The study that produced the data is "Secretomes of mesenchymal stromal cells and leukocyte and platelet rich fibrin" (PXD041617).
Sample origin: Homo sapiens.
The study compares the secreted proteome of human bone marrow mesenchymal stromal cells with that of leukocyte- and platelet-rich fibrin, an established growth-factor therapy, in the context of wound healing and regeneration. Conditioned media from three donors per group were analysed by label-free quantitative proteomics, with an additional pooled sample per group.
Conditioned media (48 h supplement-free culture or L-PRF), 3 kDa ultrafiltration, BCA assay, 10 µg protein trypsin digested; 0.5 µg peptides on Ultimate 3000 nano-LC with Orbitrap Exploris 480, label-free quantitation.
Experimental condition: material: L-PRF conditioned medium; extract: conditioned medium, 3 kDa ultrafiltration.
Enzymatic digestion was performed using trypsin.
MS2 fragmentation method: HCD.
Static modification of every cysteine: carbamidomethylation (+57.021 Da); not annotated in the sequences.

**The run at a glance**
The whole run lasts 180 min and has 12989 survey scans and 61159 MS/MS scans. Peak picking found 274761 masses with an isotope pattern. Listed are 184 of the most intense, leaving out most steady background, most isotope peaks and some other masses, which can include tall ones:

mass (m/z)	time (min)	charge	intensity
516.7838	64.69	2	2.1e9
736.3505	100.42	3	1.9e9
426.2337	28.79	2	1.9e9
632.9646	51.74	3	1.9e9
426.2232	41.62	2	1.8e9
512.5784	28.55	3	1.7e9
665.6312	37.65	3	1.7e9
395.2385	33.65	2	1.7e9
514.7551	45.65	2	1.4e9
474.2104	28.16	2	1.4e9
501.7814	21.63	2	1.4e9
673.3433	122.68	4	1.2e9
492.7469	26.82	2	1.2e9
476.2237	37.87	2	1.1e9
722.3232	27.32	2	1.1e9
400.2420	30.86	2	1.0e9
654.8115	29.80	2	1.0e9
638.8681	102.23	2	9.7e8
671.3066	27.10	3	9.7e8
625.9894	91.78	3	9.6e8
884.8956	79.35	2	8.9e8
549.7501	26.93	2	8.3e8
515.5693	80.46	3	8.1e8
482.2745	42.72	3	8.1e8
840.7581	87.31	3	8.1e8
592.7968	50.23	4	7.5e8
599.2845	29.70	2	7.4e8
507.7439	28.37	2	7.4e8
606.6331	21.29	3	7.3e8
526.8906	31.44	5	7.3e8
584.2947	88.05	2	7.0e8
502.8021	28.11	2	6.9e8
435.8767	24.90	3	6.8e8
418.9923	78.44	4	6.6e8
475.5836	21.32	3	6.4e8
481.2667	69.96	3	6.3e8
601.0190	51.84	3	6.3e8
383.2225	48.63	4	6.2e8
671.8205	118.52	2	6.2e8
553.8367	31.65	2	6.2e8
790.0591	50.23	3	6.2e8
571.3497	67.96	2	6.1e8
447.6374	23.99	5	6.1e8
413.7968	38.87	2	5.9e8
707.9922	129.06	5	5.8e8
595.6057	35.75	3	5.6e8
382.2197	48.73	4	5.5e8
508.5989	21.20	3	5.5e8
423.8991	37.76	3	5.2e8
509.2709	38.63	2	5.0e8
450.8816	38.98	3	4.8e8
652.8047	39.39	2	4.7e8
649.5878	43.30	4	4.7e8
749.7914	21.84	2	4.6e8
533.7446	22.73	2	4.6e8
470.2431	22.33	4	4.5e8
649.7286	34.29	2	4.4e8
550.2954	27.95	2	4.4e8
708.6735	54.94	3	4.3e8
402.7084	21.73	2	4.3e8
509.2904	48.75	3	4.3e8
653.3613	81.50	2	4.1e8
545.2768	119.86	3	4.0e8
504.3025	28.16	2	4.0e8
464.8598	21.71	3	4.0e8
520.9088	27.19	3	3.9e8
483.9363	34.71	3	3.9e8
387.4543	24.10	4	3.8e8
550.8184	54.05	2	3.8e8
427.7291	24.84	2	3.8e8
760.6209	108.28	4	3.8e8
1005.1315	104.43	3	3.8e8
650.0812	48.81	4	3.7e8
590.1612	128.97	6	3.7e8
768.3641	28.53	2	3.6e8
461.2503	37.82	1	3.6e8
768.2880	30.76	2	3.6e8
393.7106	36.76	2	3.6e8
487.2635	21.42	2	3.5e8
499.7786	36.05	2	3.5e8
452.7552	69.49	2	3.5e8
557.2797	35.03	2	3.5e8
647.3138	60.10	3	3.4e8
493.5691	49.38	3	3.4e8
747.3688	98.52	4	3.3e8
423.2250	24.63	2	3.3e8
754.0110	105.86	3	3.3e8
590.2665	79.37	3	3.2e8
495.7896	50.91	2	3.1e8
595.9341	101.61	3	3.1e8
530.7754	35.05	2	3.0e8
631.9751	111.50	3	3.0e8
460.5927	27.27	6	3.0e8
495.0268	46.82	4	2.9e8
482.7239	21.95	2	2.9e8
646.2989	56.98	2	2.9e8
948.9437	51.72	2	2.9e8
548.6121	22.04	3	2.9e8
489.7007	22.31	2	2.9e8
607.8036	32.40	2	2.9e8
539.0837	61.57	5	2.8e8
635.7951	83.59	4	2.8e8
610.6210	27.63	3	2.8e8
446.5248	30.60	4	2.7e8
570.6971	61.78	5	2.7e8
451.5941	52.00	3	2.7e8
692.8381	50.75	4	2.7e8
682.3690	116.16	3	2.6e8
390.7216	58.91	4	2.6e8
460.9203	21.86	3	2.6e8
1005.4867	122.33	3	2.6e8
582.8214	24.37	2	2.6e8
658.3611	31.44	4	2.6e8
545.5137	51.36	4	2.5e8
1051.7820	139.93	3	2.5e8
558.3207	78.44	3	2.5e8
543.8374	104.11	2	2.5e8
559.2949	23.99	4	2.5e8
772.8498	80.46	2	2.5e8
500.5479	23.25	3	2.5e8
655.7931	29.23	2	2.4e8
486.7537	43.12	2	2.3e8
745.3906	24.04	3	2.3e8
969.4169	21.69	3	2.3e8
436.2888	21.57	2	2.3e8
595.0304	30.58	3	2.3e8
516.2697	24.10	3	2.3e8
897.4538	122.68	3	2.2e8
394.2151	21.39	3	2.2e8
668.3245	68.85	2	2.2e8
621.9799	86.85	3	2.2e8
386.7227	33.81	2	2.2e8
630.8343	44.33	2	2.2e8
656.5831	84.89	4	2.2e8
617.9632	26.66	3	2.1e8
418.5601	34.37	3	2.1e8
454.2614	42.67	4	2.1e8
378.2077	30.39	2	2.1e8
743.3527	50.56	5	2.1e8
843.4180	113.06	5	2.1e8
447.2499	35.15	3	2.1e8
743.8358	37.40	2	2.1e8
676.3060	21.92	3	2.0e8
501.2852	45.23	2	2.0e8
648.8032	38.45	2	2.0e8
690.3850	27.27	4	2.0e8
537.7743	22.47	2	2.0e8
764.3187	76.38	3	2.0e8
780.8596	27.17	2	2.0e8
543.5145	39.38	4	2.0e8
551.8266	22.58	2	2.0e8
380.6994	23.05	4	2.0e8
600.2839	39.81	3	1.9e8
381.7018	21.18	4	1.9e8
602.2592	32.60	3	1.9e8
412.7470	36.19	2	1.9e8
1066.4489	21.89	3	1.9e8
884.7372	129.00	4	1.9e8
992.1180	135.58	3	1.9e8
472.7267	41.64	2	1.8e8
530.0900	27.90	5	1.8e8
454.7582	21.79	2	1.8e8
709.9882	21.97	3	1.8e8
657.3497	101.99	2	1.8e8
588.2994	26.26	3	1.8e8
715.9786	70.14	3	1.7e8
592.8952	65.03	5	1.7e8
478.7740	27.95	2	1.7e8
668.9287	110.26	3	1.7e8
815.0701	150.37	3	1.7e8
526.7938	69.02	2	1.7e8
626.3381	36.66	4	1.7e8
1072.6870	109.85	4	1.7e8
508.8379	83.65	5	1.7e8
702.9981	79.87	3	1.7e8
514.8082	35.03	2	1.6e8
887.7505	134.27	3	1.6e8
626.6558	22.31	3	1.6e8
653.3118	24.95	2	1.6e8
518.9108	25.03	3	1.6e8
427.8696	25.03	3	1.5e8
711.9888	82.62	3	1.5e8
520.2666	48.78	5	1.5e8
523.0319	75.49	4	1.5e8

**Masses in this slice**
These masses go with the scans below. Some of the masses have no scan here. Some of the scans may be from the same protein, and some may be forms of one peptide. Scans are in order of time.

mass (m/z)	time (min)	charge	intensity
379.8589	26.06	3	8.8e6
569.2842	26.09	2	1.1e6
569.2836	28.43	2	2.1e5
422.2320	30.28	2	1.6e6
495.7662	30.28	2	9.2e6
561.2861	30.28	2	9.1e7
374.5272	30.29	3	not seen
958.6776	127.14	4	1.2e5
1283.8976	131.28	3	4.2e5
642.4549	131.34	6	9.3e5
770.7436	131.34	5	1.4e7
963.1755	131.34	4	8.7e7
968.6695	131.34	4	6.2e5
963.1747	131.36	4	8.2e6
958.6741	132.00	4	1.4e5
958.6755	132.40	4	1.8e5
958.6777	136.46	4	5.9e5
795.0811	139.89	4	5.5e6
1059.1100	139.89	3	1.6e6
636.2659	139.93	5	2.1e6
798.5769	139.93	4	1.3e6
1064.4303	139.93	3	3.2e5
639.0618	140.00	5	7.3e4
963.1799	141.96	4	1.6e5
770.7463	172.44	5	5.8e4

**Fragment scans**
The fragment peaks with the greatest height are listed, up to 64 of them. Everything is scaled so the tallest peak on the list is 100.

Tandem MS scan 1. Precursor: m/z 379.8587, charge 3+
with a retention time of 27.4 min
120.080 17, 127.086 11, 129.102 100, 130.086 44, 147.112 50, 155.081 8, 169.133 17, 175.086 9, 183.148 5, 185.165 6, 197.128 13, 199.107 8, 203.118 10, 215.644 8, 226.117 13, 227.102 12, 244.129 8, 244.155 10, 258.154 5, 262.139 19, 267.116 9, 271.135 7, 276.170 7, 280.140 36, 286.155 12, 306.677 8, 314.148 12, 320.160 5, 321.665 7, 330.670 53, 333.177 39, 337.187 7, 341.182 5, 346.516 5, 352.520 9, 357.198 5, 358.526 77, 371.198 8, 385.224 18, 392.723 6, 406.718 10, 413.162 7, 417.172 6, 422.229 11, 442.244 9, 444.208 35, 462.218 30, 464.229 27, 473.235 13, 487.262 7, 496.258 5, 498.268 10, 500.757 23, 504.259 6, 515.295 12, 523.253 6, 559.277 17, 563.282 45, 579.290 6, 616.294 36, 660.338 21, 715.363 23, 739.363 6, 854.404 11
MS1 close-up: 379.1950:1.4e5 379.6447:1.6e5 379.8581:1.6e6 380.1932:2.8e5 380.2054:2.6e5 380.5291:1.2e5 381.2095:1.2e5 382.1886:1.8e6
Annotated peaks: 129.102 y(1)-H2O; 358.526 parent-CH4SO+++; 147.112 y(1); 130.086 y(1)-NH3; 333.177 y(3); 280.140 y(5)++; 616.294 y(6); 444.208 y(4)-H2O; 462.218 y(4); 715.363 y(7); 262.139 y(2); 559.277 y(5); 120.080 imm(F); 515.295 b(5)-CH4SO; 422.229 y(8)++; 267.116 a(2); 244.129 y(2)-H2O; 271.135 y(5)-H2O++; 579.290 b(5); 504.259 b(4)-H2O
Sequence: M[+15.9949]FKVGPEADK (prob. 0.99)

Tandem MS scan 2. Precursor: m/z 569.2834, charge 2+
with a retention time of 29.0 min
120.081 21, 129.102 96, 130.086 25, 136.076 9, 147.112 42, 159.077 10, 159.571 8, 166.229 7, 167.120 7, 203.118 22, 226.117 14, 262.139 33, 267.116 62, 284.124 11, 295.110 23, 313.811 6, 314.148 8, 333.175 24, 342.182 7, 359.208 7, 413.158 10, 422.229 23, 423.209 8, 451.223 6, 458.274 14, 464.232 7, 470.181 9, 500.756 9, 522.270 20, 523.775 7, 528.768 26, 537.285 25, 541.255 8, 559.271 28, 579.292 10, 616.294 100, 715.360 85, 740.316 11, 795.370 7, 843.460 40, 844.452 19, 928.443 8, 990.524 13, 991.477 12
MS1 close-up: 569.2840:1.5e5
Same neutral mass as scan 1, in a different charge state, but 2 min later. Recurring here: that scan's b(5), y(1), y(2), y(3), y(5), y(6), y(7) and y(8)++.
Annotated peaks: 616.294 y(6); 129.102 y(1)-H2O; 715.360 y(7); 267.116 a(2); 147.112 y(1); 843.460 y(8); 262.139 y(2); 559.271 y(5); 537.285 parent-CH4SO++; 130.086 y(1)-NH3; 333.175 y(3); 422.229 y(8)++; 295.110 b(2); 120.081 imm(F); 522.270 b(4); 458.274 b(4)-CH4SO; 990.524 y(9); 284.124 int. GPE; 579.292 b(5); 423.209 b(3); 541.255 y(5)-H2O; 359.208 b(3)-CH4SO
Sequence: M[+15.9949]FKVGPEADK (prob. 0.99)

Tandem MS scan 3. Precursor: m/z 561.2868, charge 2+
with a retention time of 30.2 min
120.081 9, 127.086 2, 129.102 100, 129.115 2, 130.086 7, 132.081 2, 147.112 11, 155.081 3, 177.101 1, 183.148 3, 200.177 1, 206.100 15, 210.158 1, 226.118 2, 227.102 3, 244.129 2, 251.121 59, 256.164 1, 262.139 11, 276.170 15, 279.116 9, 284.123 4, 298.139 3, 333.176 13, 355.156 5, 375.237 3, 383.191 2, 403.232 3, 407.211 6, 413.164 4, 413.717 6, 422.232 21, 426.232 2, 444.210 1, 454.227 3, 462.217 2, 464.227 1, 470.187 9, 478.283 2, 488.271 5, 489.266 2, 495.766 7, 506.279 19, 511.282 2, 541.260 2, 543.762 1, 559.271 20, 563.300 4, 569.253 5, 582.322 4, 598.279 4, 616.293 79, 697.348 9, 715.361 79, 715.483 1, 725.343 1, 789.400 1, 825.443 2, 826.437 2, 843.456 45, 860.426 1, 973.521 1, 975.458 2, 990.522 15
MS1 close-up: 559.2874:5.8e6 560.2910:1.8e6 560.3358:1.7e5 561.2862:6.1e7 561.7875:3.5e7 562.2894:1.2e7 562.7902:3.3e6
Against scan 2, this peptide measures about 15.99 Da lighter. Shared peaks include that scan's y(2), y(3), y(5), y(6), y(7), y(8), y(8)++ and y(9). Moved by the same mass: scan 2's b(2) to 279.116, b(3) to 407.211, b(4) to 506.279, b(5) to 563.300.
Annotated peaks: 129.102 y(1)-H2O; 616.293 y(6); 715.361 y(7); 251.121 a(2); 843.456 y(8); 422.232 y(8)++; 559.271 y(5); 506.279 b(4); 276.170 int. FK; 990.522 y(9); 333.176 y(3); 147.112 y(1); 262.139 y(2); 697.348 y(7)-H2O; 120.081 imm(F); 279.116 b(2); 495.766 y(9)++; 130.086 y(1)-NH3; 413.717 y(8)-NH3++; 407.211 b(3); 488.271 b(4)-H2O; 598.279 y(6)-H2O; 563.300 b(5); 284.123 int. GPE; 413.164 int. PEAD; 227.102 int. PE; 155.081 int. GP; 375.237 int. FKV; 298.139 int. PEA; 826.437 y(8)-NH3; 244.129 y(2)-H2O; 541.260 y(5)-H2O; 975.458 b(9); 825.443 y(8)-H2O; 383.191 int. VGPE; 127.086 int. GP-CO; 462.217 y(4); 478.283 a(4); 444.210 y(4)-H2O; 789.400 b(7); 860.426 b(8)
Sequence: MFKVGPEADK (prob. 0.99)

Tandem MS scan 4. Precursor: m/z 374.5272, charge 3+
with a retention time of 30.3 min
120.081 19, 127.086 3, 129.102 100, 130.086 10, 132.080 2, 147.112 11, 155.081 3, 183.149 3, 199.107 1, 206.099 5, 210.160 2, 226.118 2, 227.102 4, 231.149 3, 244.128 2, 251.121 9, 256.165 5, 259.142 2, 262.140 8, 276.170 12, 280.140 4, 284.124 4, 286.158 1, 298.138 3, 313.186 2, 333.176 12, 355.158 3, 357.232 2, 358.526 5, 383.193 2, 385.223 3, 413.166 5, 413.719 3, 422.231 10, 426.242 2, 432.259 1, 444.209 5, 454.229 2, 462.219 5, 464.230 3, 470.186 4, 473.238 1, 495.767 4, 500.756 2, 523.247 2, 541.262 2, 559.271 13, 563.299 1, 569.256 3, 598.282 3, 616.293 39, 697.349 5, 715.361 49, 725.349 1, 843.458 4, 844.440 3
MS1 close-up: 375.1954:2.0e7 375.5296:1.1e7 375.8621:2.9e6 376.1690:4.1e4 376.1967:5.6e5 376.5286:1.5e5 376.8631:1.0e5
The same neutral mass as scan 3, at another charge and at about the same time. Recurring here: scan 3's y(3), y(4), y(5), y(6), y(7), y(8), y(8)++ and y(9)++.
Annotated peaks: 129.102 y(1)-H2O; 715.361 y(7); 616.293 y(6); 120.081 imm(F); 559.271 y(5); 276.170 int. FK; 333.176 y(3); 147.112 y(1); 422.231 y(8)++; 130.086 y(1)-NH3; 251.121 a(2); 262.140 y(2); 462.219 y(4); 444.209 y(4)-H2O; 697.349 y(7)-H2O; 413.166 int. PEAD; 495.767 y(9)++; 284.124 int. GPE; 227.102 int. PE; 843.458 y(8); 280.140 y(5)++; 413.719 y(8)-NH3++; 155.081 int. GP; 355.158 int. GPEA; 127.086 int. GP-CO; 298.138 int. PEA; 598.282 y(6)-H2O; 541.262 y(5)-H2O; 244.128 y(2)-H2O; 383.193 int. VGPE; 432.259 int. FKVG; 563.299 b(5); 199.107 int. PE-CO
Sequence: MFKVGPEADK (prob. 0.99)

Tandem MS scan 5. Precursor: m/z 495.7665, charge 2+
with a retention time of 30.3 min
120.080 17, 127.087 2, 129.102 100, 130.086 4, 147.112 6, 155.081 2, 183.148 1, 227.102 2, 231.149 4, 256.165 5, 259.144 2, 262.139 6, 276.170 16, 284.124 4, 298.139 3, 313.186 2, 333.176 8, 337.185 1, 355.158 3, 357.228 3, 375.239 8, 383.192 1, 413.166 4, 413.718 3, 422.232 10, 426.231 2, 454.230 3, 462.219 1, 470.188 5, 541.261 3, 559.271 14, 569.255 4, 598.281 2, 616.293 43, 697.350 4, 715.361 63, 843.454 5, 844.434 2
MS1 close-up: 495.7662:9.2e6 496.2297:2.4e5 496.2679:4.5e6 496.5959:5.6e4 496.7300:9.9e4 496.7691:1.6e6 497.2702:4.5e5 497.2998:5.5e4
Compared with scan 3, the neutral mass is about 131.04 Da lighter. The two peak together, so the shorter may have broken off the longer in the ion source. Recurring here: scan 3's y(2), y(3), y(4), y(5), y(6), y(7), y(8) and y(8)++. Moved by the same mass: scan 3's b(3) to 276.170 (b(2) here), b(4) to 375.239 (b(3) here).
Annotated peaks: 129.102 y(1)-H2O; 715.361 y(7); 616.293 y(6); 120.080 imm(F); 276.170 b(2); 559.271 y(5); 422.232 y(8)++; 375.239 b(3); 333.176 y(3); 147.112 y(1); 262.139 y(2); 843.454 y(8); 413.166 int. PEAD; 284.124 int. GPE; 697.350 y(7)-H2O; 130.086 y(1)-NH3; 298.139 int. PEA; 413.718 y(8)-NH3++; 357.228 b(3)-H2O; 355.158 int. GPEA; 541.261 y(5)-H2O; 259.144 b(2)-NH3; 227.102 int. PE; 598.281 y(6)-H2O; 155.081 int. GP; 127.087 int. GP-CO; 383.192 int. VGPE; 462.219 y(4)
Sequence: FKVGPEADK (prob. 0.99)

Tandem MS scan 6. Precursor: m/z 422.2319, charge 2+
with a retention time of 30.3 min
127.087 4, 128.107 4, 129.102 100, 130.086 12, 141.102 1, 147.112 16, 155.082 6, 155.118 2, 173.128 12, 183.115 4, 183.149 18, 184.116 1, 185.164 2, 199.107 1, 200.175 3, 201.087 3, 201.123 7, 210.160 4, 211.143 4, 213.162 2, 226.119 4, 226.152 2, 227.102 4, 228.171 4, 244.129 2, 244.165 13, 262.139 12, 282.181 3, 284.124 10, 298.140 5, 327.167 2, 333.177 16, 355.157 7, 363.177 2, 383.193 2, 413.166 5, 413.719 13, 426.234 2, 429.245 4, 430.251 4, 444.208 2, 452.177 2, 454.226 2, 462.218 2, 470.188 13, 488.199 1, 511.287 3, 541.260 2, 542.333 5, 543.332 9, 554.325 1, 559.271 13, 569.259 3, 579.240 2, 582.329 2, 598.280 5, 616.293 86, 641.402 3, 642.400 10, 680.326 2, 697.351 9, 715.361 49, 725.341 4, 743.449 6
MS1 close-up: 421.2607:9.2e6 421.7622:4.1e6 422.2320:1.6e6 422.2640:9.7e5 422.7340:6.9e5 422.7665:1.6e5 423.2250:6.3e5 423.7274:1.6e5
Compared with scan 5, this peptide measures about 147.07 Da lighter. The two peak together, so the shorter may have broken off the longer in the ion source. Shared peaks include scan 5's y(1), y(2), y(3), y(4), y(5), y(6) and y(7). Moved by the same mass: scan 5's b(3) to 228.171 (b(2) here).
Annotated peaks: 129.102 y(1)-H2O; 616.293 y(6); 715.361 y(7); 333.177 y(3); 147.112 y(1); 413.719 parent-NH3++; 559.271 y(5); 130.086 y(1)-NH3; 262.139 y(2); 284.124 int. GPE; 697.351 b(7); 155.082 int. GP; 413.166 int. PEAD; 298.140 int. PEA; 598.280 y(6)-H2O; 227.102 int. PE; 127.087 int. GP-CO; 210.160 b(2)-H2O; 228.171 b(2); 211.143 b(2)-NH3; 183.115 b(4)-NH3++; 200.175 a(2); 511.287 b(5); 201.087 int. EA; 244.129 y(2)-H2O; 541.260 y(5)-H2O; 462.218 y(4); 444.208 y(4)-H2O; 582.329 b(6); 680.326 b(7)-NH3; 383.193 int. VGPE; 554.325 a(6); 199.107 int. PE-CO
Sequence: KVGPEADK (prob. 0.99)

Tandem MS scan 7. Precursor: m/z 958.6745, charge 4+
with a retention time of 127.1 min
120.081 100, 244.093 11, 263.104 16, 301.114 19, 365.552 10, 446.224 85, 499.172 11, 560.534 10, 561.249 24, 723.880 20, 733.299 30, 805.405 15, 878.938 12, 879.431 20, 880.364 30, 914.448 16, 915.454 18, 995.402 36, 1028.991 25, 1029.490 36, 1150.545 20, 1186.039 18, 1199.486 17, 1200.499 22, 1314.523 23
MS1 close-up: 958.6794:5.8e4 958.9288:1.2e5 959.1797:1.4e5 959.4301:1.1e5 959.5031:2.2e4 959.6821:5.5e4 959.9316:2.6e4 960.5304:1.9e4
Annotated peaks: 120.081 imm(F); 446.224 y(4); 1029.490 b(19)++ isotope; 995.402 y(9); 733.299 y(7); 880.364 y(8); 1028.991 b(19)++; 561.249 y(5); 1314.523 y(12); 1200.499 y(11) isotope; 1150.545 b(22)++; 723.880 b(13)++; 301.114 int. AGGD; 1186.039 b(23)++; 1199.486 y(11); 263.104 int. FD; 914.448 b(16)++; 805.405 b(14)++; 878.938 b(15)++; 244.093 int. GDA
Sequence: VGPEADKYRLT[-18.0106]YAYFAGGDAGDAFDGFDFGDDPSDK (prob. 0.20); VGPEAD[-18.0106]KYRLTYAYFAGGDAGDAFDGFDFGDDPSDK (prob. 0.15); VGPE[-18.0106]ADKYRLTYAYFAGGDAGDAFDGFDFGDDPSDK (prob. 0.05)

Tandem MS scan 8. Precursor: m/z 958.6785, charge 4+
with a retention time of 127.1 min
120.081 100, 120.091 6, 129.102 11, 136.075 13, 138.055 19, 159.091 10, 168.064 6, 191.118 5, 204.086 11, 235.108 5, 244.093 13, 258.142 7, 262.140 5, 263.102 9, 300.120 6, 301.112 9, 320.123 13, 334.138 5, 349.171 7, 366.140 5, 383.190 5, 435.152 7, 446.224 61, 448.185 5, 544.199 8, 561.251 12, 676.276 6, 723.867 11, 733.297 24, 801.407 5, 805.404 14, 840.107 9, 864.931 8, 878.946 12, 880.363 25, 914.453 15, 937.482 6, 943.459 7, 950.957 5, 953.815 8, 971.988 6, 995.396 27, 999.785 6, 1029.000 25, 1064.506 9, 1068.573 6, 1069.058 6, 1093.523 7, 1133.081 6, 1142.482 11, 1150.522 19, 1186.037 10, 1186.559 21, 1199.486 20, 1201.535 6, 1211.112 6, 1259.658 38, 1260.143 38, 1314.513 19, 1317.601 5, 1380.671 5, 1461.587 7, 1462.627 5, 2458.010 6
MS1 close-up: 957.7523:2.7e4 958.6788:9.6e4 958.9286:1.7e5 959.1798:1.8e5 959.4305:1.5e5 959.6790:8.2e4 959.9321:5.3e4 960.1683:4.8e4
Annotated peaks: 120.081 imm(F); 446.224 y(4); 995.396 y(9); 880.363 y(8); 1029.000 b(19)++; 733.297 y(7); 1199.486 y(11); 1314.513 y(12); 1150.522 b(22)++; 914.453 b(16)++; 805.404 b(14)++; 320.123 int. FDG; 244.093 int. GDA; 136.075 imm(Y); 561.251 y(5); 878.946 b(15)++; 723.867 b(13)++; 129.102 a(2); 1142.482 y(10); 1186.037 b(23)++; 301.112 int. AGGD; 263.102 int. FD; 1064.506 b(20)++; 435.152 int. DGFD; 1461.587 y(13); 349.171 y(3); 676.276 y(6); 300.120 int. DPS; 262.140 y(2); 235.108 int. YA; 383.190 b(4); 334.138 int. DAF
Sequence: VGPEADKYRLT[-18.0106]YAYFAGGDAGDAFDGFDFGDDPSDK (prob. 0.45); VGPEAD[-18.0106]KYRLTYAYFAGGDAGDAFDGFDFGDDPSDK (prob. 0.35)

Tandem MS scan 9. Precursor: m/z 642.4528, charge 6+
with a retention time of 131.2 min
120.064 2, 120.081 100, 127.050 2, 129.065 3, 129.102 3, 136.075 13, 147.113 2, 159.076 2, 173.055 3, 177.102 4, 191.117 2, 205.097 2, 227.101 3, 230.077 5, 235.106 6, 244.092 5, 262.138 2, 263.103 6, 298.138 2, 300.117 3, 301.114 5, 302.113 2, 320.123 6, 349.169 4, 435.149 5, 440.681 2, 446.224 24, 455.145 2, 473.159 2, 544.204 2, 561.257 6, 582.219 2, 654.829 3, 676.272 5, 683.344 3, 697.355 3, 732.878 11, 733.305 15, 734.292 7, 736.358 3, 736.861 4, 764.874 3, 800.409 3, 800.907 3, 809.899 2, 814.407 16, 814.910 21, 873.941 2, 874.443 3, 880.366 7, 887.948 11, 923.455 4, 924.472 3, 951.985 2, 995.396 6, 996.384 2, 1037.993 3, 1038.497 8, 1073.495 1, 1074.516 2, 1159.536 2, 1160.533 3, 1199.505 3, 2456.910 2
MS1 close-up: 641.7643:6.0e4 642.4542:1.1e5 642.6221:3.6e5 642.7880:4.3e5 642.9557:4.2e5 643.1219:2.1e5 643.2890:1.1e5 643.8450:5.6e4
Annotated peaks: 120.081 imm(F); 446.224 y(4); 814.910 b(14)++ isotope; 814.407 b(14)++; 733.305 y(7); 136.075 imm(Y); 732.878 b(13)++; 887.948 b(15)++; 1038.497 b(19)++ isotope; 880.366 y(8); 995.396 y(9); 263.103 int. FD; 561.257 y(5); 320.123 int. FDG; 235.106 int. YA; 301.114 int. AGGD; 244.092 int. GDA; 435.149 int. DGFD; 230.077 int. GGD; 676.272 y(6); 923.455 b(16)++; 349.169 y(3); 177.102 int. GF-CO; 300.117 int. DPS; 697.355 b(7); 1037.993 b(19)++; 173.055 int. GD; 227.101 int. PE; 129.102 a(2); 1199.505 y(11); 129.065 int. AG; 262.138 y(2); 205.097 int. GF; 1159.536 b(22)++; 440.681 y(8)++; 298.138 int. PEA; 147.113 y(1); 951.985 b(17)++; 1073.495 b(20)++
Sequence: VGPEADKYRLTYAYFAGGDAGDAFDGFDFGDDPSDK (prob. 0.99)

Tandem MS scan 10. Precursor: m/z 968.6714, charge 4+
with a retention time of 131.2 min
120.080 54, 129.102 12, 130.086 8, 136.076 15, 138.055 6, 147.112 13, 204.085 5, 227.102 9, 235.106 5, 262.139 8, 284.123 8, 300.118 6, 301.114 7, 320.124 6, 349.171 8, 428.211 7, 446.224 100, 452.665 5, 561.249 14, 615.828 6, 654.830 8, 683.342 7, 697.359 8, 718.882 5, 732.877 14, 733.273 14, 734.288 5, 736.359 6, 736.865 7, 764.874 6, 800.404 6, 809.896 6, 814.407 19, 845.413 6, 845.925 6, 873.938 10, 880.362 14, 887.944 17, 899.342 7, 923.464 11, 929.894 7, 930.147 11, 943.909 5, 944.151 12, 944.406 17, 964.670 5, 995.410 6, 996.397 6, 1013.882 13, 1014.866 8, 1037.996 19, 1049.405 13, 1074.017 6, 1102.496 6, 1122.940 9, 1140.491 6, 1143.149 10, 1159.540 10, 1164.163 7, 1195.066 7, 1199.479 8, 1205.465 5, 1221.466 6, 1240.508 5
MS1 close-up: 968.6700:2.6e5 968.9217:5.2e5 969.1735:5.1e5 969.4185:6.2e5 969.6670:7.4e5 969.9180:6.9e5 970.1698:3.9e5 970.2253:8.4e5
Annotated peaks: 446.224 y(4); 120.080 imm(F); 814.407 b(14)++; 1037.996 b(19)++; 944.406 y(35)++++ 2nd isotope; 887.944 b(15)++; 136.076 imm(Y); 561.249 y(5); 732.877 b(13)++; 733.273 y(13)-H2O++; 880.362 y(8); 1049.405 y(21)++; 1013.882 y(20)++; 147.112 y(1); 944.151 y(35)++++ isotope; 129.102 a(2); 923.464 b(16)++; 1159.540 b(22)++; 1122.940 y(22)++; 227.102 int. PE; 284.123 int. GPE; 697.359 b(7); 262.139 y(2); 1199.479 y(11); 130.086 y(1)-NH3; 349.171 y(3); 428.211 y(4)-H2O; 301.114 int. AGGD; 1195.066 b(23)++; 899.342 y(17)++; 300.118 int. DPS; 320.124 int. GFD; 615.828 b(11)++; 995.410 y(9); 943.909 y(35)++++; 235.106 int. YA
Sequence: VGPEADKYRLTYAYFAGGDAGDAFDGFDFGDDPSDK plus a sodium ion in place of a proton (+21.982 Da), site not determined (prob. 0.40)

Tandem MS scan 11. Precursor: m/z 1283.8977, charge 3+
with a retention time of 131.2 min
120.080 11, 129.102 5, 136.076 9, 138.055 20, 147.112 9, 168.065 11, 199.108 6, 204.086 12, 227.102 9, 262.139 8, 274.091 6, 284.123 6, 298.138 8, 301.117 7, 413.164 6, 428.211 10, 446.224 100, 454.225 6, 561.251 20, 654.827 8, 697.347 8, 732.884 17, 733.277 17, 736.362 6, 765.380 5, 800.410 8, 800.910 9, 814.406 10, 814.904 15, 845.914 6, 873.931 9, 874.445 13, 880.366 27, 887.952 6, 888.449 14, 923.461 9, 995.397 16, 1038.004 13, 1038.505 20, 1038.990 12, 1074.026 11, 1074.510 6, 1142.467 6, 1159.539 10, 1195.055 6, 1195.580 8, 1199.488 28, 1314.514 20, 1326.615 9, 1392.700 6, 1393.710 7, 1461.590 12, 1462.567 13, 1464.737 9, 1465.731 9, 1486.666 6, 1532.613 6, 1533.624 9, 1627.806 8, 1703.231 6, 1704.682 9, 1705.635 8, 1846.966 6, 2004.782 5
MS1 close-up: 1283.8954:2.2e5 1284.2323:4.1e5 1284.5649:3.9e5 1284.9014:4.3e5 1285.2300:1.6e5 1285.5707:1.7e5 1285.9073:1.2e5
Same neutral mass as scan 9, at another charge and at about the same time. Shared peaks include scan 9's b(22)++, y(1), y(2), y(4), y(5), y(8), y(9) and y(11).
Annotated peaks: 446.224 y(4); 1199.488 y(11); 880.366 y(8); 1314.514 y(12); 1038.505 b(19)++ isotope; 561.251 y(5); 732.884 b(13)++; 995.397 y(9); 814.904 b(14)++ isotope; 1038.004 b(19)++; 1461.590 y(13); 120.080 imm(F); 1159.539 b(22)++; 428.211 y(4)-H2O; 814.406 b(14)++; 1533.624 y(14) isotope; 1465.731 b(13) isotope; 227.102 int. PE; 136.076 imm(Y); 147.112 y(1); 1464.737 b(13); 923.461 b(16)++; 1704.682 y(16); 298.138 int. PEA; 1627.806 b(14); 262.139 y(2); 697.347 b(7); 1393.710 b(12); 301.117 int. AGGD; 284.123 int. GPE; 454.225 b(5); 887.952 b(15)++; 199.108 int. PE-CO; 1532.613 y(14); 413.164 int. PEAD; 1195.055 b(23)++; 1142.467 y(10); 2004.782 y(20); 129.102 a(2)
Sequence: VGPEADKYRLTYAYFAGGDAGDAFDGFDFGDDPSDK (prob. 0.99)

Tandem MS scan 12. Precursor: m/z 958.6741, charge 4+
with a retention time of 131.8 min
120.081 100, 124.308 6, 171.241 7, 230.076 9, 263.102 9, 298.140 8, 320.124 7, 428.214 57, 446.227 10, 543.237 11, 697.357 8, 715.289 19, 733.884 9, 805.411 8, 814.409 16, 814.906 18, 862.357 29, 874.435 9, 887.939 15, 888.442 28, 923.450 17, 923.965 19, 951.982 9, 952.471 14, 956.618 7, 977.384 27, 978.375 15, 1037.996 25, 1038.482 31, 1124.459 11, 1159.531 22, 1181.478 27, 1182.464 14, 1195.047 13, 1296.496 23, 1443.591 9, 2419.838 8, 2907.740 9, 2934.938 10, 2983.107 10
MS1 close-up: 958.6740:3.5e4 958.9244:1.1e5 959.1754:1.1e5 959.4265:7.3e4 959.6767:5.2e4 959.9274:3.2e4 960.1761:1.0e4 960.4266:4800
Annotated peaks: 120.081 imm(F); 428.214 y(4); 862.357 y(8); 888.442 b(15)++ isotope; 977.384 y(9); 1181.478 y(11); 1037.996 b(19)++; 1296.496 y(12); 1159.531 b(22)++; 715.289 y(7); 814.906 b(14)++ isotope; 923.450 b(16)++; 814.409 b(14)++; 887.939 b(15)++; 1195.047 b(23)++; 543.237 y(5); 1124.459 y(10); 951.982 b(17)++; 263.102 int. FD; 1443.591 y(13); 230.076 int. GGD; 298.140 int. PEA; 805.411 b(14)-H2O++; 697.357 b(7); 320.124 int. FDG
Sequence: VGPEADKYRLTYAYFAGGDAGDAFDGFDFGDDPSD[-18.0106]K (prob. 0.20); VGPEADKYRLTYAYFAGGDAGDAFDGFDFGDDPS[-18.0106]DK (prob. 0.15)

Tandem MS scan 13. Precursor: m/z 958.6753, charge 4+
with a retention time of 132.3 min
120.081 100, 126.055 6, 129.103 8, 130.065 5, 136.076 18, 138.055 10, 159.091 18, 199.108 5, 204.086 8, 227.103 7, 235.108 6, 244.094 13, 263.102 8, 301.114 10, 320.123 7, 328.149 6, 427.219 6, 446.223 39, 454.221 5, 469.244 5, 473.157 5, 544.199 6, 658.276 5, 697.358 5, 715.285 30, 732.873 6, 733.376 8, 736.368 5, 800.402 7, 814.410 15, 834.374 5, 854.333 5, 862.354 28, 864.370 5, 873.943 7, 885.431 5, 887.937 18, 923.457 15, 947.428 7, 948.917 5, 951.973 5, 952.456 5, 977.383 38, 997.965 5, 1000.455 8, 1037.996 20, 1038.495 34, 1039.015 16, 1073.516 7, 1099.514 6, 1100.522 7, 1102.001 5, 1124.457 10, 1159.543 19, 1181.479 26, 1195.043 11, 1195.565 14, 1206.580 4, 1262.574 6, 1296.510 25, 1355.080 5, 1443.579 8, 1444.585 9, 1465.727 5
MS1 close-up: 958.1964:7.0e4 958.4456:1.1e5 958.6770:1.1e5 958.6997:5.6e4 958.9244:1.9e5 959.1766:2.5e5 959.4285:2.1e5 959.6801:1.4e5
Annotated peaks: 120.081 imm(F); 446.223 y(4); 977.383 y(9); 1038.495 b(19)++ isotope; 715.285 y(7); 862.354 y(8); 1181.479 y(11); 1296.510 y(12); 1037.996 b(19)++; 1159.543 b(22)++; 887.937 b(15)++; 136.076 imm(Y); 814.410 b(14)++; 923.457 b(16)++; 244.094 int. GDA; 1195.043 b(23)++; 1124.457 y(10); 301.114 int. AGGD; 1444.585 y(13) isotope; 1443.579 y(13); 263.102 int. FD; 129.103 a(2); 733.376 b(13)++ isotope; 227.103 int. PE; 1073.516 b(20)++; 320.123 int. FDG; 235.108 int. YA; 732.873 b(13)++; 697.358 b(7); 454.221 b(5); 199.108 int. PE-CO; 658.276 y(6); 951.973 b(17)++
Sequence: VGPEADKYRLTYAYFAGGDAGDAFDGFDFGD[-18.0106]DPSDK (prob. 0.45); VGPEADKYRLTYAYFAGGDAGDAFDGFDFGDD[-18.0106]PSDK (prob. 0.45)

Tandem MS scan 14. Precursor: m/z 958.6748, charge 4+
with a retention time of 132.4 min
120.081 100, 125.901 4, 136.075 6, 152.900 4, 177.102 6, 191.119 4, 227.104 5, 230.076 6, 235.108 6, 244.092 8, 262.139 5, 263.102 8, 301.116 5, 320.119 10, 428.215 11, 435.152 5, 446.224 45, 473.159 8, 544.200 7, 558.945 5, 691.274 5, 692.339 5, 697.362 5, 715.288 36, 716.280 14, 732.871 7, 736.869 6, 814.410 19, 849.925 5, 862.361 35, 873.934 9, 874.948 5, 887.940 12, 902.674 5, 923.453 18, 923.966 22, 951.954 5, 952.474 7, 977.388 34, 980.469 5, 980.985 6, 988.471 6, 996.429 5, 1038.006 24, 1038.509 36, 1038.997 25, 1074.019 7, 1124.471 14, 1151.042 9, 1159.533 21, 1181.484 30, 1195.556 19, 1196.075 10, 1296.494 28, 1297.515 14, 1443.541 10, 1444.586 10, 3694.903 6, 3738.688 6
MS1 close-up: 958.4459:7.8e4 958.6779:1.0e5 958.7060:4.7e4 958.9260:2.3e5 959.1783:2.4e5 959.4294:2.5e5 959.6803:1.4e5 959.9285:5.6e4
Annotated peaks: 120.081 imm(F); 446.224 y(4); 715.288 y(7); 1038.509 b(19)++ isotope; 862.361 y(8); 977.388 y(9); 1181.484 y(11); 1296.494 y(12); 1038.006 b(19)++; 1159.533 b(22)++; 814.410 b(14)++; 923.453 b(16)++; 1124.471 y(10); 887.940 b(15)++; 428.215 y(4)-H2O; 1151.042 b(22)-NH3++; 244.092 int. GDA; 263.102 int. FD; 732.871 b(13)++; 230.076 int. GGD; 136.075 imm(Y); 235.108 int. YA; 697.362 b(7); 435.152 int. DGFD; 692.339 b(19)+++; 301.116 int. AGGD; 227.104 int. PE; 980.469 b(18)++; 951.954 b(17)++; 262.139 y(2)
Sequence: VGPEADKYRLTYAYFAGGDAGDAFDGFDFGD[-18.0106]DPSDK (prob. 0.20); VGPEADKYRLTYAYFAGGDAGDAFDGFDFGDD[-18.0106]PSDK (prob. 0.20)

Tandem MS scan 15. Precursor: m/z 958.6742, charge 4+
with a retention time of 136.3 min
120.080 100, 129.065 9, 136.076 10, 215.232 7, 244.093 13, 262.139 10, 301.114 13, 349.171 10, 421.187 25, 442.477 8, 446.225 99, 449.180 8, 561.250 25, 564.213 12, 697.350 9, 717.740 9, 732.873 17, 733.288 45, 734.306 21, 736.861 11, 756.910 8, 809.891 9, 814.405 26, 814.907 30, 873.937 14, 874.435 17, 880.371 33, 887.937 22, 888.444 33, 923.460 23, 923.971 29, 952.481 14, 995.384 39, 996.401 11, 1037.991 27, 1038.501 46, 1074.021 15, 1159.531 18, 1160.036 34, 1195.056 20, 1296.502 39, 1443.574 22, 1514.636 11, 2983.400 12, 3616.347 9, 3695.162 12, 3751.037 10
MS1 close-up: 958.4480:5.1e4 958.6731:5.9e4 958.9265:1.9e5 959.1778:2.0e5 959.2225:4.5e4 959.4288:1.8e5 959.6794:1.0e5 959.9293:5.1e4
Annotated peaks: 120.080 imm(F); 446.225 y(4); 1038.501 b(19)++ isotope; 733.288 y(7); 995.384 y(9); 1296.502 y(12); 1160.036 b(22)++ isotope; 888.444 b(15)++ isotope; 880.371 y(8); 814.907 b(14)++ isotope; 1037.991 b(19)++; 814.405 b(14)++; 561.250 y(5); 923.460 b(16)++; 1443.574 y(13); 887.937 b(15)++; 1195.056 b(23)++; 1159.531 b(22)++; 732.873 b(13)++; 301.114 int. AGGD; 244.093 int. GDA; 1514.636 y(14); 262.139 y(2); 136.076 imm(Y); 349.171 y(3); 129.065 int. AG; 697.350 b(7); 449.180 int. FD[-18.0106]GF
Sequence: VGPEADKYRLTYAYFAGGDAGDAFD[-18.0106]GFDFGDDPSDK (prob. 0.35)

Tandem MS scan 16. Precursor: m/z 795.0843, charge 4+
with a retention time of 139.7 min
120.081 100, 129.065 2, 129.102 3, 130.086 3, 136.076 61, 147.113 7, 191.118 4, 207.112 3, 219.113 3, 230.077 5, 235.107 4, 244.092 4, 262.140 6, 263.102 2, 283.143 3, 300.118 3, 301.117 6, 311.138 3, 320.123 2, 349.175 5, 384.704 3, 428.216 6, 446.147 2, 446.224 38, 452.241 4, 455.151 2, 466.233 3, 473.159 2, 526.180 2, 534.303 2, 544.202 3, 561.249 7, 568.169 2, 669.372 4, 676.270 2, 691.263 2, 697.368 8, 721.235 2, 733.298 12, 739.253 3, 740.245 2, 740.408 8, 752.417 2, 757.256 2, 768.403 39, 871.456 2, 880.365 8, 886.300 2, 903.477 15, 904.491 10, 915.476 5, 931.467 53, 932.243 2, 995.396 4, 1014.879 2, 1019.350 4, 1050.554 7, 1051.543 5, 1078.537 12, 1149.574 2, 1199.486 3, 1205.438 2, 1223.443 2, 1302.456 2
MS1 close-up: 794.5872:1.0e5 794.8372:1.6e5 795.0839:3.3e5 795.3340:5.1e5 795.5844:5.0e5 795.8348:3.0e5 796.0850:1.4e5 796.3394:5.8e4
Compared with scan 11, the neutral mass is about 672.36 Da lighter. Shared peaks include scan 11's y(1), y(2), y(4), y(5), y(8), y(9) and y(11).
Annotated peaks: 120.081 imm(F); 136.076 imm(Y); 931.467 b(7); 768.403 b(6); 446.224 y(4); 903.477 a(7); 733.298 y(7); 1078.537 b(8); 740.408 a(6); 697.368 b(5); 880.365 y(8); 561.249 y(5); 147.113 y(1); 262.140 y(2); 428.216 y(4)-H2O; 301.117 int. AGGD; 230.077 int. GGD; 349.175 y(3); 191.118 int. FA-CO; 244.092 int. GDA; 995.396 y(9); 235.107 int. YA; 669.372 a(5); 129.102 y(1)-H2O; 283.143 int. YF-CO; 300.118 int. DPS; 207.112 int. YA-CO; 384.704 b(6)++; 219.113 int. FA; 130.086 y(1)-NH3; 466.233 b(7)++; 1199.486 y(11); 311.138 int. YF; 263.102 int. FD; 1014.879 y(20)++; 534.303 b(4); 676.270 y(6); 320.123 int. FDG; 1149.574 b(9); 129.065 int. AG
Sequence: YRLTYAYFAGGDAGDAFDGFDFGDDPSDK + an aluminium ion in place of three protons (+23.958 Da) (site open) (prob. 0.90)

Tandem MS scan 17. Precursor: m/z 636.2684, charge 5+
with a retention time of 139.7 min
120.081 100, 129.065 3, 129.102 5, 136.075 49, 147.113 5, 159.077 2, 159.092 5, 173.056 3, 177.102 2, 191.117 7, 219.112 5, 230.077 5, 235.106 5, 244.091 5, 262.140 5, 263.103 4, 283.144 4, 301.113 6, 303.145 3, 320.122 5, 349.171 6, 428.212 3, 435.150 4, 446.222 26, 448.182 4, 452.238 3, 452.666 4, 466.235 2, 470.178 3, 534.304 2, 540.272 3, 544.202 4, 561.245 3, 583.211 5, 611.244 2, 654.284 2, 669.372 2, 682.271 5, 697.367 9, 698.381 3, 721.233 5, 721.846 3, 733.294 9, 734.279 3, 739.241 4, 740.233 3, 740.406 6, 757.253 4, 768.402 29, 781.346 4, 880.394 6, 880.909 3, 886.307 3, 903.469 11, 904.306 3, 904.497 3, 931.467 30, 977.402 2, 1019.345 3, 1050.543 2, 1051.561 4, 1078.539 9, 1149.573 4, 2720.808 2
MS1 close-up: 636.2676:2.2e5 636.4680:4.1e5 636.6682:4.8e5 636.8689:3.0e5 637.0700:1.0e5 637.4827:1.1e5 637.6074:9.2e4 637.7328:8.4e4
The same neutral mass as scan 16, at another charge and at about the same time. A modification may sit on another residue here, which would move the fragments between the two sites. Shared peaks include scan 16's b(7)++, b(8), b(9), y(1), y(2), y(3), y(4) and y(5).
Annotated peaks: 120.081 imm(F); 136.075 imm(Y); 931.467 b(7); 768.402 b(6); 446.222 y(4); 903.469 a(7); 697.367 b(5); 1078.539 b(8); 191.117 int. FA-CO; 740.406 a(6); 349.171 y(3); 301.113 int. AGGD; 235.106 int. YA; 320.122 int. FDG; 262.140 y(2); 129.102 y(1)-H2O; 147.113 y(1); 244.091 int. GDA; 230.077 int. GGD; 219.112 int. FA; 757.253 y(7); 263.103 int. FD; 452.666 y(8)++; 1149.573 b(9); 435.150 int. DGFD; 739.241 y(7)-H2O; 1019.345 y(9); 561.245 y(5); 173.056 int. GD; 129.065 int. AG; 886.307 y(8)-H2O; 428.212 y(4)-H2O; 740.233 y(7)-NH3; 303.145 b(2)-NH3; 669.372 a(5); 1050.543 a(8); 534.304 b(4); 466.235 b(7)++
Sequence: YRLTYAYFAGGDAGDAFDGFDFGDDPSDK + an aluminium ion in place of three protons (+23.958 Da) (site open) (prob. 0.90)

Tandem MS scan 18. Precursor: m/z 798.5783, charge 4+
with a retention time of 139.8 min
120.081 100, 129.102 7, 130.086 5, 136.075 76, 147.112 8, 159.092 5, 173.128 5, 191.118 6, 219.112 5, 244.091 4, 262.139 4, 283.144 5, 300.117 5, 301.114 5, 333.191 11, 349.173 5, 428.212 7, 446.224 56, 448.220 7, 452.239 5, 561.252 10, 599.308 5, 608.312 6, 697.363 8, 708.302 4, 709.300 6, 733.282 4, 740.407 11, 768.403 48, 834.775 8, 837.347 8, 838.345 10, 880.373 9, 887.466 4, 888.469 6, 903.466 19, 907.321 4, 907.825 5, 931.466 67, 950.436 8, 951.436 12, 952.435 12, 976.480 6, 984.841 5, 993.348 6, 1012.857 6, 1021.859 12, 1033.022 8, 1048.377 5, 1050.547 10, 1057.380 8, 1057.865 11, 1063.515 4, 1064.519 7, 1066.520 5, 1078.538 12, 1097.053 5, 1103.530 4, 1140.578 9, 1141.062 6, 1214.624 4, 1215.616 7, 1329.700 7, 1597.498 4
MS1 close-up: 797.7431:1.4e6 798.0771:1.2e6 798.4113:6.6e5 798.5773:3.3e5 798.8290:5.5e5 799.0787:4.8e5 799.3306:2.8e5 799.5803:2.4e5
Annotated peaks: 120.081 imm(F); 136.075 imm(Y); 931.466 b(7); 446.224 y(4); 768.403 b(6); 903.466 a(7); 1021.859 y(20)++; 1078.538 b(8); 740.407 a(6); 561.252 y(5); 880.373 y(8); 147.112 y(1); 697.363 b(5); 834.775 y(15)-NH3++; 1057.380 y(21)++; 428.212 y(4)-H2O; 129.102 y(1)-H2O; 191.118 int. FA-CO; 1012.857 y(20)-H2O++; 993.348 y(19)++; 301.114 int. AGGD; 984.841 y(19)-NH3++; 907.825 y(17)++ isotope; 1048.377 y(21)-H2O++; 349.173 y(3); 130.086 y(1)-NH3; 300.117 int. DPS; 219.112 int. FA; 262.139 y(2); 907.321 y(17)++; 244.091 int. GDA
Sequence: YRLTYAYFAGGDAGDAFDGFDFGDDPSDK with a calcium ion in place of two protons (+37.947 Da) (unlocalised) (prob. 0.40)

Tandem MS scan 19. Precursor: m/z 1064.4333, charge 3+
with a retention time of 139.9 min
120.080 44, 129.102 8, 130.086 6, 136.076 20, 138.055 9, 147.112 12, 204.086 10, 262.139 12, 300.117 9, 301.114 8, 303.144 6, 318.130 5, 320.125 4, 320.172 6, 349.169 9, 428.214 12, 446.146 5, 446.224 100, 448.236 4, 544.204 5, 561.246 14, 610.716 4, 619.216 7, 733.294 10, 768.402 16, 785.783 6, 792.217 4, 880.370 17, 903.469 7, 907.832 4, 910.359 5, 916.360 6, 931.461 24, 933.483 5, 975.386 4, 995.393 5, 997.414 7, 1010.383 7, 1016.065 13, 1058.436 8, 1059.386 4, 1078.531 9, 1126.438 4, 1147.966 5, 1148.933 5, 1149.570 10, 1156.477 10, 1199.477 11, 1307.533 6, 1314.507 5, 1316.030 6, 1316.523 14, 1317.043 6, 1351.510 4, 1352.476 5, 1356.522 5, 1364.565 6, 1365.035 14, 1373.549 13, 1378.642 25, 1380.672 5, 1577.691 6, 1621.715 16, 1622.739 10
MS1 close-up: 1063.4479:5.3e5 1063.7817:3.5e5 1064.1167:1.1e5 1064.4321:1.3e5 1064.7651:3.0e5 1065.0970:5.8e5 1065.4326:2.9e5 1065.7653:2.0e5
Compared with scan 16, the neutral mass is about 13.97 Da heavier. Recurring here: that scan's y(2), y(3), y(4), y(5), y(7), y(8), y(9) and y(11).
Annotated peaks: 446.224 y(4); 120.080 imm(F); 1378.642 b(12); 931.461 b(7); 136.076 imm(Y); 880.370 y(8); 768.402 b(6); 1621.715 b(15); 561.246 y(5); 1365.035 b(25)-NH3++; 1316.523 b(24)++ isotope; 1373.549 b(25)++; 262.139 y(2); 428.214 y(4)-H2O; 147.112 y(1); 1199.477 y(11); 1156.477 b(21)++; 1149.570 b(9); 733.294 y(7); 300.117 int. DPS; 349.169 y(3); 1078.531 b(8); 301.114 int. AGGD; 129.102 y(1)-H2O; 1058.436 parent-H2O+++; 903.469 a(7); 303.144 b(2)-NH3; 1316.030 b(24)++; 785.783 y(14)++; 1307.533 b(24)-NH3++; 130.086 y(1)-NH3; 320.172 b(2); 1352.476 y(12); 995.393 y(9); 1147.966 b(21)-NH3++; 320.125 int. GFD
Sequence: YRLTYAYFAGGDAGDAFDGFDFGDDPSDK, carrying a calcium ion in place of two protons (+37.947 Da) at an undetermined site (prob. 0.90)

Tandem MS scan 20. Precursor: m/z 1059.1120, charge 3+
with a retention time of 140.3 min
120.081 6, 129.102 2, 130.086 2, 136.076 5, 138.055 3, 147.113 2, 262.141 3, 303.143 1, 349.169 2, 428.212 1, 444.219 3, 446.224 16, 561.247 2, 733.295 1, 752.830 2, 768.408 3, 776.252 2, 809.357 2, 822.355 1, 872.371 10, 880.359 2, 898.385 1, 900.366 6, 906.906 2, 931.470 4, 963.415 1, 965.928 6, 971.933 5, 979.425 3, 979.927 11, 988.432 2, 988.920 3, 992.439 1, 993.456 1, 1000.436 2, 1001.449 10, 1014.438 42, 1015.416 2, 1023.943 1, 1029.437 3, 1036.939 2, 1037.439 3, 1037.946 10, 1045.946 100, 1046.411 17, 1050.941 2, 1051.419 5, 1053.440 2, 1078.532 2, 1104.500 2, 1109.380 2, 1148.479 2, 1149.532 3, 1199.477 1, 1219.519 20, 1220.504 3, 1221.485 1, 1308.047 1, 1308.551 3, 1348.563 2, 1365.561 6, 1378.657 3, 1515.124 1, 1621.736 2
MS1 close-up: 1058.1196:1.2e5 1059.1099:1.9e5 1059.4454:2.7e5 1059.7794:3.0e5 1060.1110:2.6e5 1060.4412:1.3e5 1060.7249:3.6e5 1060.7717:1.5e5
Annotated peaks: 446.224 y(4); 979.927 b(18)-H2O++; 120.081 imm(F); 1365.561 b(25)++; 136.076 imm(Y); 931.470 b(7); 1378.657 b(12); 1308.551 b(24)++ isotope; 262.141 y(2); 768.408 b(6); 988.920 b(18)++; 1148.479 b(21)++; 1078.532 b(8); 1621.736 b(15); 1053.440 parent-NH3+++; 561.247 y(5); 147.113 y(1); 129.102 y(1)-H2O; 880.359 y(8); 130.086 y(1)-NH3; 349.169 y(3); 1199.477 y(11); 1308.047 b(24)++; 733.295 y(7); 428.212 y(4)-H2O; 303.143 b(2)-NH3; 1515.124 b(28)++
Sequence: YRLTYAYFAGGDAGDAFDGFDFGDDPSDK and a sodium ion in place of a proton (+21.982 Da), position not fixed by the fragments (prob. 0.40)

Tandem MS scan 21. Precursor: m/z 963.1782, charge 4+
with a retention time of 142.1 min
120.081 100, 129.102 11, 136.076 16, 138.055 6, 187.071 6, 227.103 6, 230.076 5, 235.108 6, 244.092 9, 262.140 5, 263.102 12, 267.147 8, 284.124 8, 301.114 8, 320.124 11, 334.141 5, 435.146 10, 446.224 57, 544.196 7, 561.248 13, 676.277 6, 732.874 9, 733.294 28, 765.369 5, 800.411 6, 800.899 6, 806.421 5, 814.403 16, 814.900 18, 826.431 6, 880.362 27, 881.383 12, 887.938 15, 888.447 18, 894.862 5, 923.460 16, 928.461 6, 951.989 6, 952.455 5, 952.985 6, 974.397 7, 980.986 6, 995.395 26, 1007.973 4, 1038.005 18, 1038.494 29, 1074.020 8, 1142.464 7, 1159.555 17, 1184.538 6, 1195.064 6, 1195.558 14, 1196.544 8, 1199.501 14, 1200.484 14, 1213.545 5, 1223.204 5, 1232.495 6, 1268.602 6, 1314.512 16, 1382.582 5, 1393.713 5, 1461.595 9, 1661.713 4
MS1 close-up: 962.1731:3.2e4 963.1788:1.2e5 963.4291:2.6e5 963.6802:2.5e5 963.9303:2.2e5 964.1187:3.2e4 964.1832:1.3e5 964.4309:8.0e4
Same neutral mass as scan 9, at another charge, but 11 min later. Recurring here: that scan's y(2), y(4), y(5), y(6), y(7), y(8), y(9) and y(11).
Annotated peaks: 120.081 imm(F); 446.224 y(4); 733.294 y(7); 880.362 y(8); 995.395 y(9); 814.900 b(14)++ isotope; 1038.005 b(19)++; 888.447 b(15)++ isotope; 1159.555 b(22)++; 1314.512 y(12); 136.076 imm(Y); 923.460 b(16)++; 814.403 b(14)++; 887.938 b(15)++; 1195.558 b(23)++ isotope; 1199.501 y(11); 561.248 y(5); 263.102 int. FD; 320.124 int. FDG; 129.102 a(2); 244.092 int. GDA; 1461.595 y(13); 732.874 b(13)++; 301.114 int. AGGD; 284.124 int. GPE; 974.397 y(19)++; 1142.464 y(10); 676.277 y(6); 187.071 int. AD; 1195.064 b(23)++; 227.103 int. PE; 1268.602 b(24)++; 235.108 int. YA; 951.989 b(17)++; 230.076 int. GGD; 334.141 int. DAF; 952.455 b(27)+++; 262.140 y(2); 1393.713 b(12)
Sequence: VGPEADKYRLTYAYFAGGDAGDAFDGFDFGDDPSDK (prob. 0.99)

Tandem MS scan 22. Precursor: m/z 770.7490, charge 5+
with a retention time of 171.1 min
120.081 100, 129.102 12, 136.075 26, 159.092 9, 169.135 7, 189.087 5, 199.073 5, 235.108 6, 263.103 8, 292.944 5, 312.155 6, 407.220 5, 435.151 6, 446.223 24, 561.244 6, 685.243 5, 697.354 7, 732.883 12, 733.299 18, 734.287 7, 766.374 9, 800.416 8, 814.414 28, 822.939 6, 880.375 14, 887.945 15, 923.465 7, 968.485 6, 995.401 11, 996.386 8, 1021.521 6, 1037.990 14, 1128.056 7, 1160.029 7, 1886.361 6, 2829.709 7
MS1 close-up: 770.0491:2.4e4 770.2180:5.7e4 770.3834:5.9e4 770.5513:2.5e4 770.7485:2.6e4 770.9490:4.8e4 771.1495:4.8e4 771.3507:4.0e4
Same neutral mass as scan 21, in a different charge state, but 29 min later. Recurring here: scan 21's b(15)++, b(16)++, b(19)++, y(4), y(5), y(7), y(8) and y(9).
Annotated peaks: 120.081 imm(F); 814.414 b(14)++; 136.075 imm(Y); 446.223 y(4); 733.299 y(7); 887.945 b(15)++; 880.375 y(8); 1037.990 b(19)++; 732.883 b(13)++; 129.102 a(2); 995.401 y(9); 263.103 int. FD; 923.465 b(16)++; 697.354 b(7); 235.108 int. YA; 561.244 y(5); 435.151 int. DGFD
Sequence: VGPEADKYRLTYAYFAGGDAGDAFDGFDFGDDPSDK (prob. 0.90)

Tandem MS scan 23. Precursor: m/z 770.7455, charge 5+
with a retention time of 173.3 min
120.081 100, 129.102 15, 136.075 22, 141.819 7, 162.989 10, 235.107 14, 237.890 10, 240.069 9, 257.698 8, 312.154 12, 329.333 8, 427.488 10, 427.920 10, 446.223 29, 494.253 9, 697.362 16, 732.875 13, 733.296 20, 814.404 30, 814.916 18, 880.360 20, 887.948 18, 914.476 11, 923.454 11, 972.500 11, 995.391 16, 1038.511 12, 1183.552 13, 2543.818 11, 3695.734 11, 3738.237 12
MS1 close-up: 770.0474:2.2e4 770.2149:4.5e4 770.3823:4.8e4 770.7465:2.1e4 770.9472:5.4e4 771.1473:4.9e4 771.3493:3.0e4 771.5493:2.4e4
Same neutral mass as scan 21, in a different charge state, but 31 min later. The peaks in common include scan 21's b(13)++, b(14)++, b(15)++, b(16)++, y(4), y(7), y(8) and y(9).
Annotated peaks: 120.081 imm(F); 814.404 b(14)++; 446.223 y(4); 136.075 imm(Y); 880.360 y(8); 733.296 y(7); 887.948 b(15)++; 995.391 y(9); 129.102 a(2); 235.107 int. YA; 732.875 b(13)++; 923.454 b(16)++
Sequence: VGPEADKYRLTYAYFAGGDAGDAFDGFDFGDDPSDK (prob. 0.90)

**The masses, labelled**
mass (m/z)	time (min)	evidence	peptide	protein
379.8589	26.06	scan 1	M[+15.9949]FKVGPEADK	FGG
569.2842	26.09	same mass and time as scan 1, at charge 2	M[+15.9949]FKVGPEADK	FGG
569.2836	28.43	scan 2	M[+15.9949]FKVGPEADK	FGG
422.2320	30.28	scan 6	KVGPEADK	FGG
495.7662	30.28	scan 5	FKVGPEADK	FGG
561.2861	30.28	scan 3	MFKVGPEADK	FGG
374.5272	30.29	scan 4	MFKVGPEADK	FGG
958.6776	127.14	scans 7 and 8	VGPEADKYRLT[-18.0106]YAYFAGGDAGDAFDGFDFGDDPSDK (only a guess)	FGG, if the peptide is right
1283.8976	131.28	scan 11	VGPEADKYRLTYAYFAGGDAGDAFDGFDFGDDPSDK	FGG
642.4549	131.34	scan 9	VGPEADKYRLTYAYFAGGDAGDAFDGFDFGDDPSDK	FGG
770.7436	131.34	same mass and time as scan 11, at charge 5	VGPEADKYRLTYAYFAGGDAGDAFDGFDFGDDPSDK	FGG
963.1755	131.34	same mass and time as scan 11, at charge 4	VGPEADKYRLTYAYFAGGDAGDAFDGFDFGDDPSDK	FGG
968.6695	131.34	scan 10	VGPEADKYRLTYAYFAGGDAGDAFDGFDFGDDPSDK + a sodium ion in place of a proton (+21.982 Da) (site open) (only a guess)	FGG, if the peptide is right
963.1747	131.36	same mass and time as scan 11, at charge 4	VGPEADKYRLTYAYFAGGDAGDAFDGFDFGDDPSDK	FGG
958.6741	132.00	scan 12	VGPEADKYRLTYAYFAGGDAGDAFDGFDFGDDPSD[-18.0106]K (only a guess)	FGG, if the peptide is right
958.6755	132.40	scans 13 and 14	VGPEADKYRLTYAYFAGGDAGDAFDGFDFGD[-18.0106]DPSDK (site uncertain)	FGG
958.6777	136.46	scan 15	VGPEADKYRLTYAYFAGGDAGDAFD[-18.0106]GFDFGDDPSDK (only a guess)	FGG, if the peptide is right
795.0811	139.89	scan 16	YRLTYAYFAGGDAGDAFDGFDFGDDPSDK with an aluminium ion in place of three protons (+23.958 Da) (unlocalised)	FGG
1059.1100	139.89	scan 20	YRLTYAYFAGGDAGDAFDGFDFGDDPSDK plus a sodium ion in place of a proton (+21.982 Da), site not determined (only a guess)	FGG, if the peptide is right
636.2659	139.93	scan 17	YRLTYAYFAGGDAGDAFDGFDFGDDPSDK + an aluminium ion in place of three protons (+23.958 Da) (site open)	FGG
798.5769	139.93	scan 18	YRLTYAYFAGGDAGDAFDGFDFGDDPSDK and a calcium ion in place of two protons (+37.947 Da), position not fixed by the fragments (only a guess)	FGG, if the peptide is right
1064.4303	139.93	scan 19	YRLTYAYFAGGDAGDAFDGFDFGDDPSDK + a calcium ion in place of two protons (+37.947 Da) (site open)	FGG
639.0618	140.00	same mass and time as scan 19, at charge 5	YRLTYAYFAGGDAGDAFDGFDFGDDPSDK plus a calcium ion in place of two protons (+37.947 Da), site not determined	FGG
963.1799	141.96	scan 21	VGPEADKYRLTYAYFAGGDAGDAFDGFDFGDDPSDK	FGG
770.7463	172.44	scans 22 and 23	VGPEADKYRLTYAYFAGGDAGDAFDGFDFGDDPSDK	FGG

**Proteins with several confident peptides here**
- Scans 1, 2, 3, 4, 5, 6, 9, 11, 13, 16, 17, 19, 21, 22 and 23: 5 peptides of Fibrinogen gamma chain (FGG, P02679). These scans cover residues 290-328 of its 453 residues. Scans 7, 8, 10, 12, 14, 15, 18 and 20 may belong here too.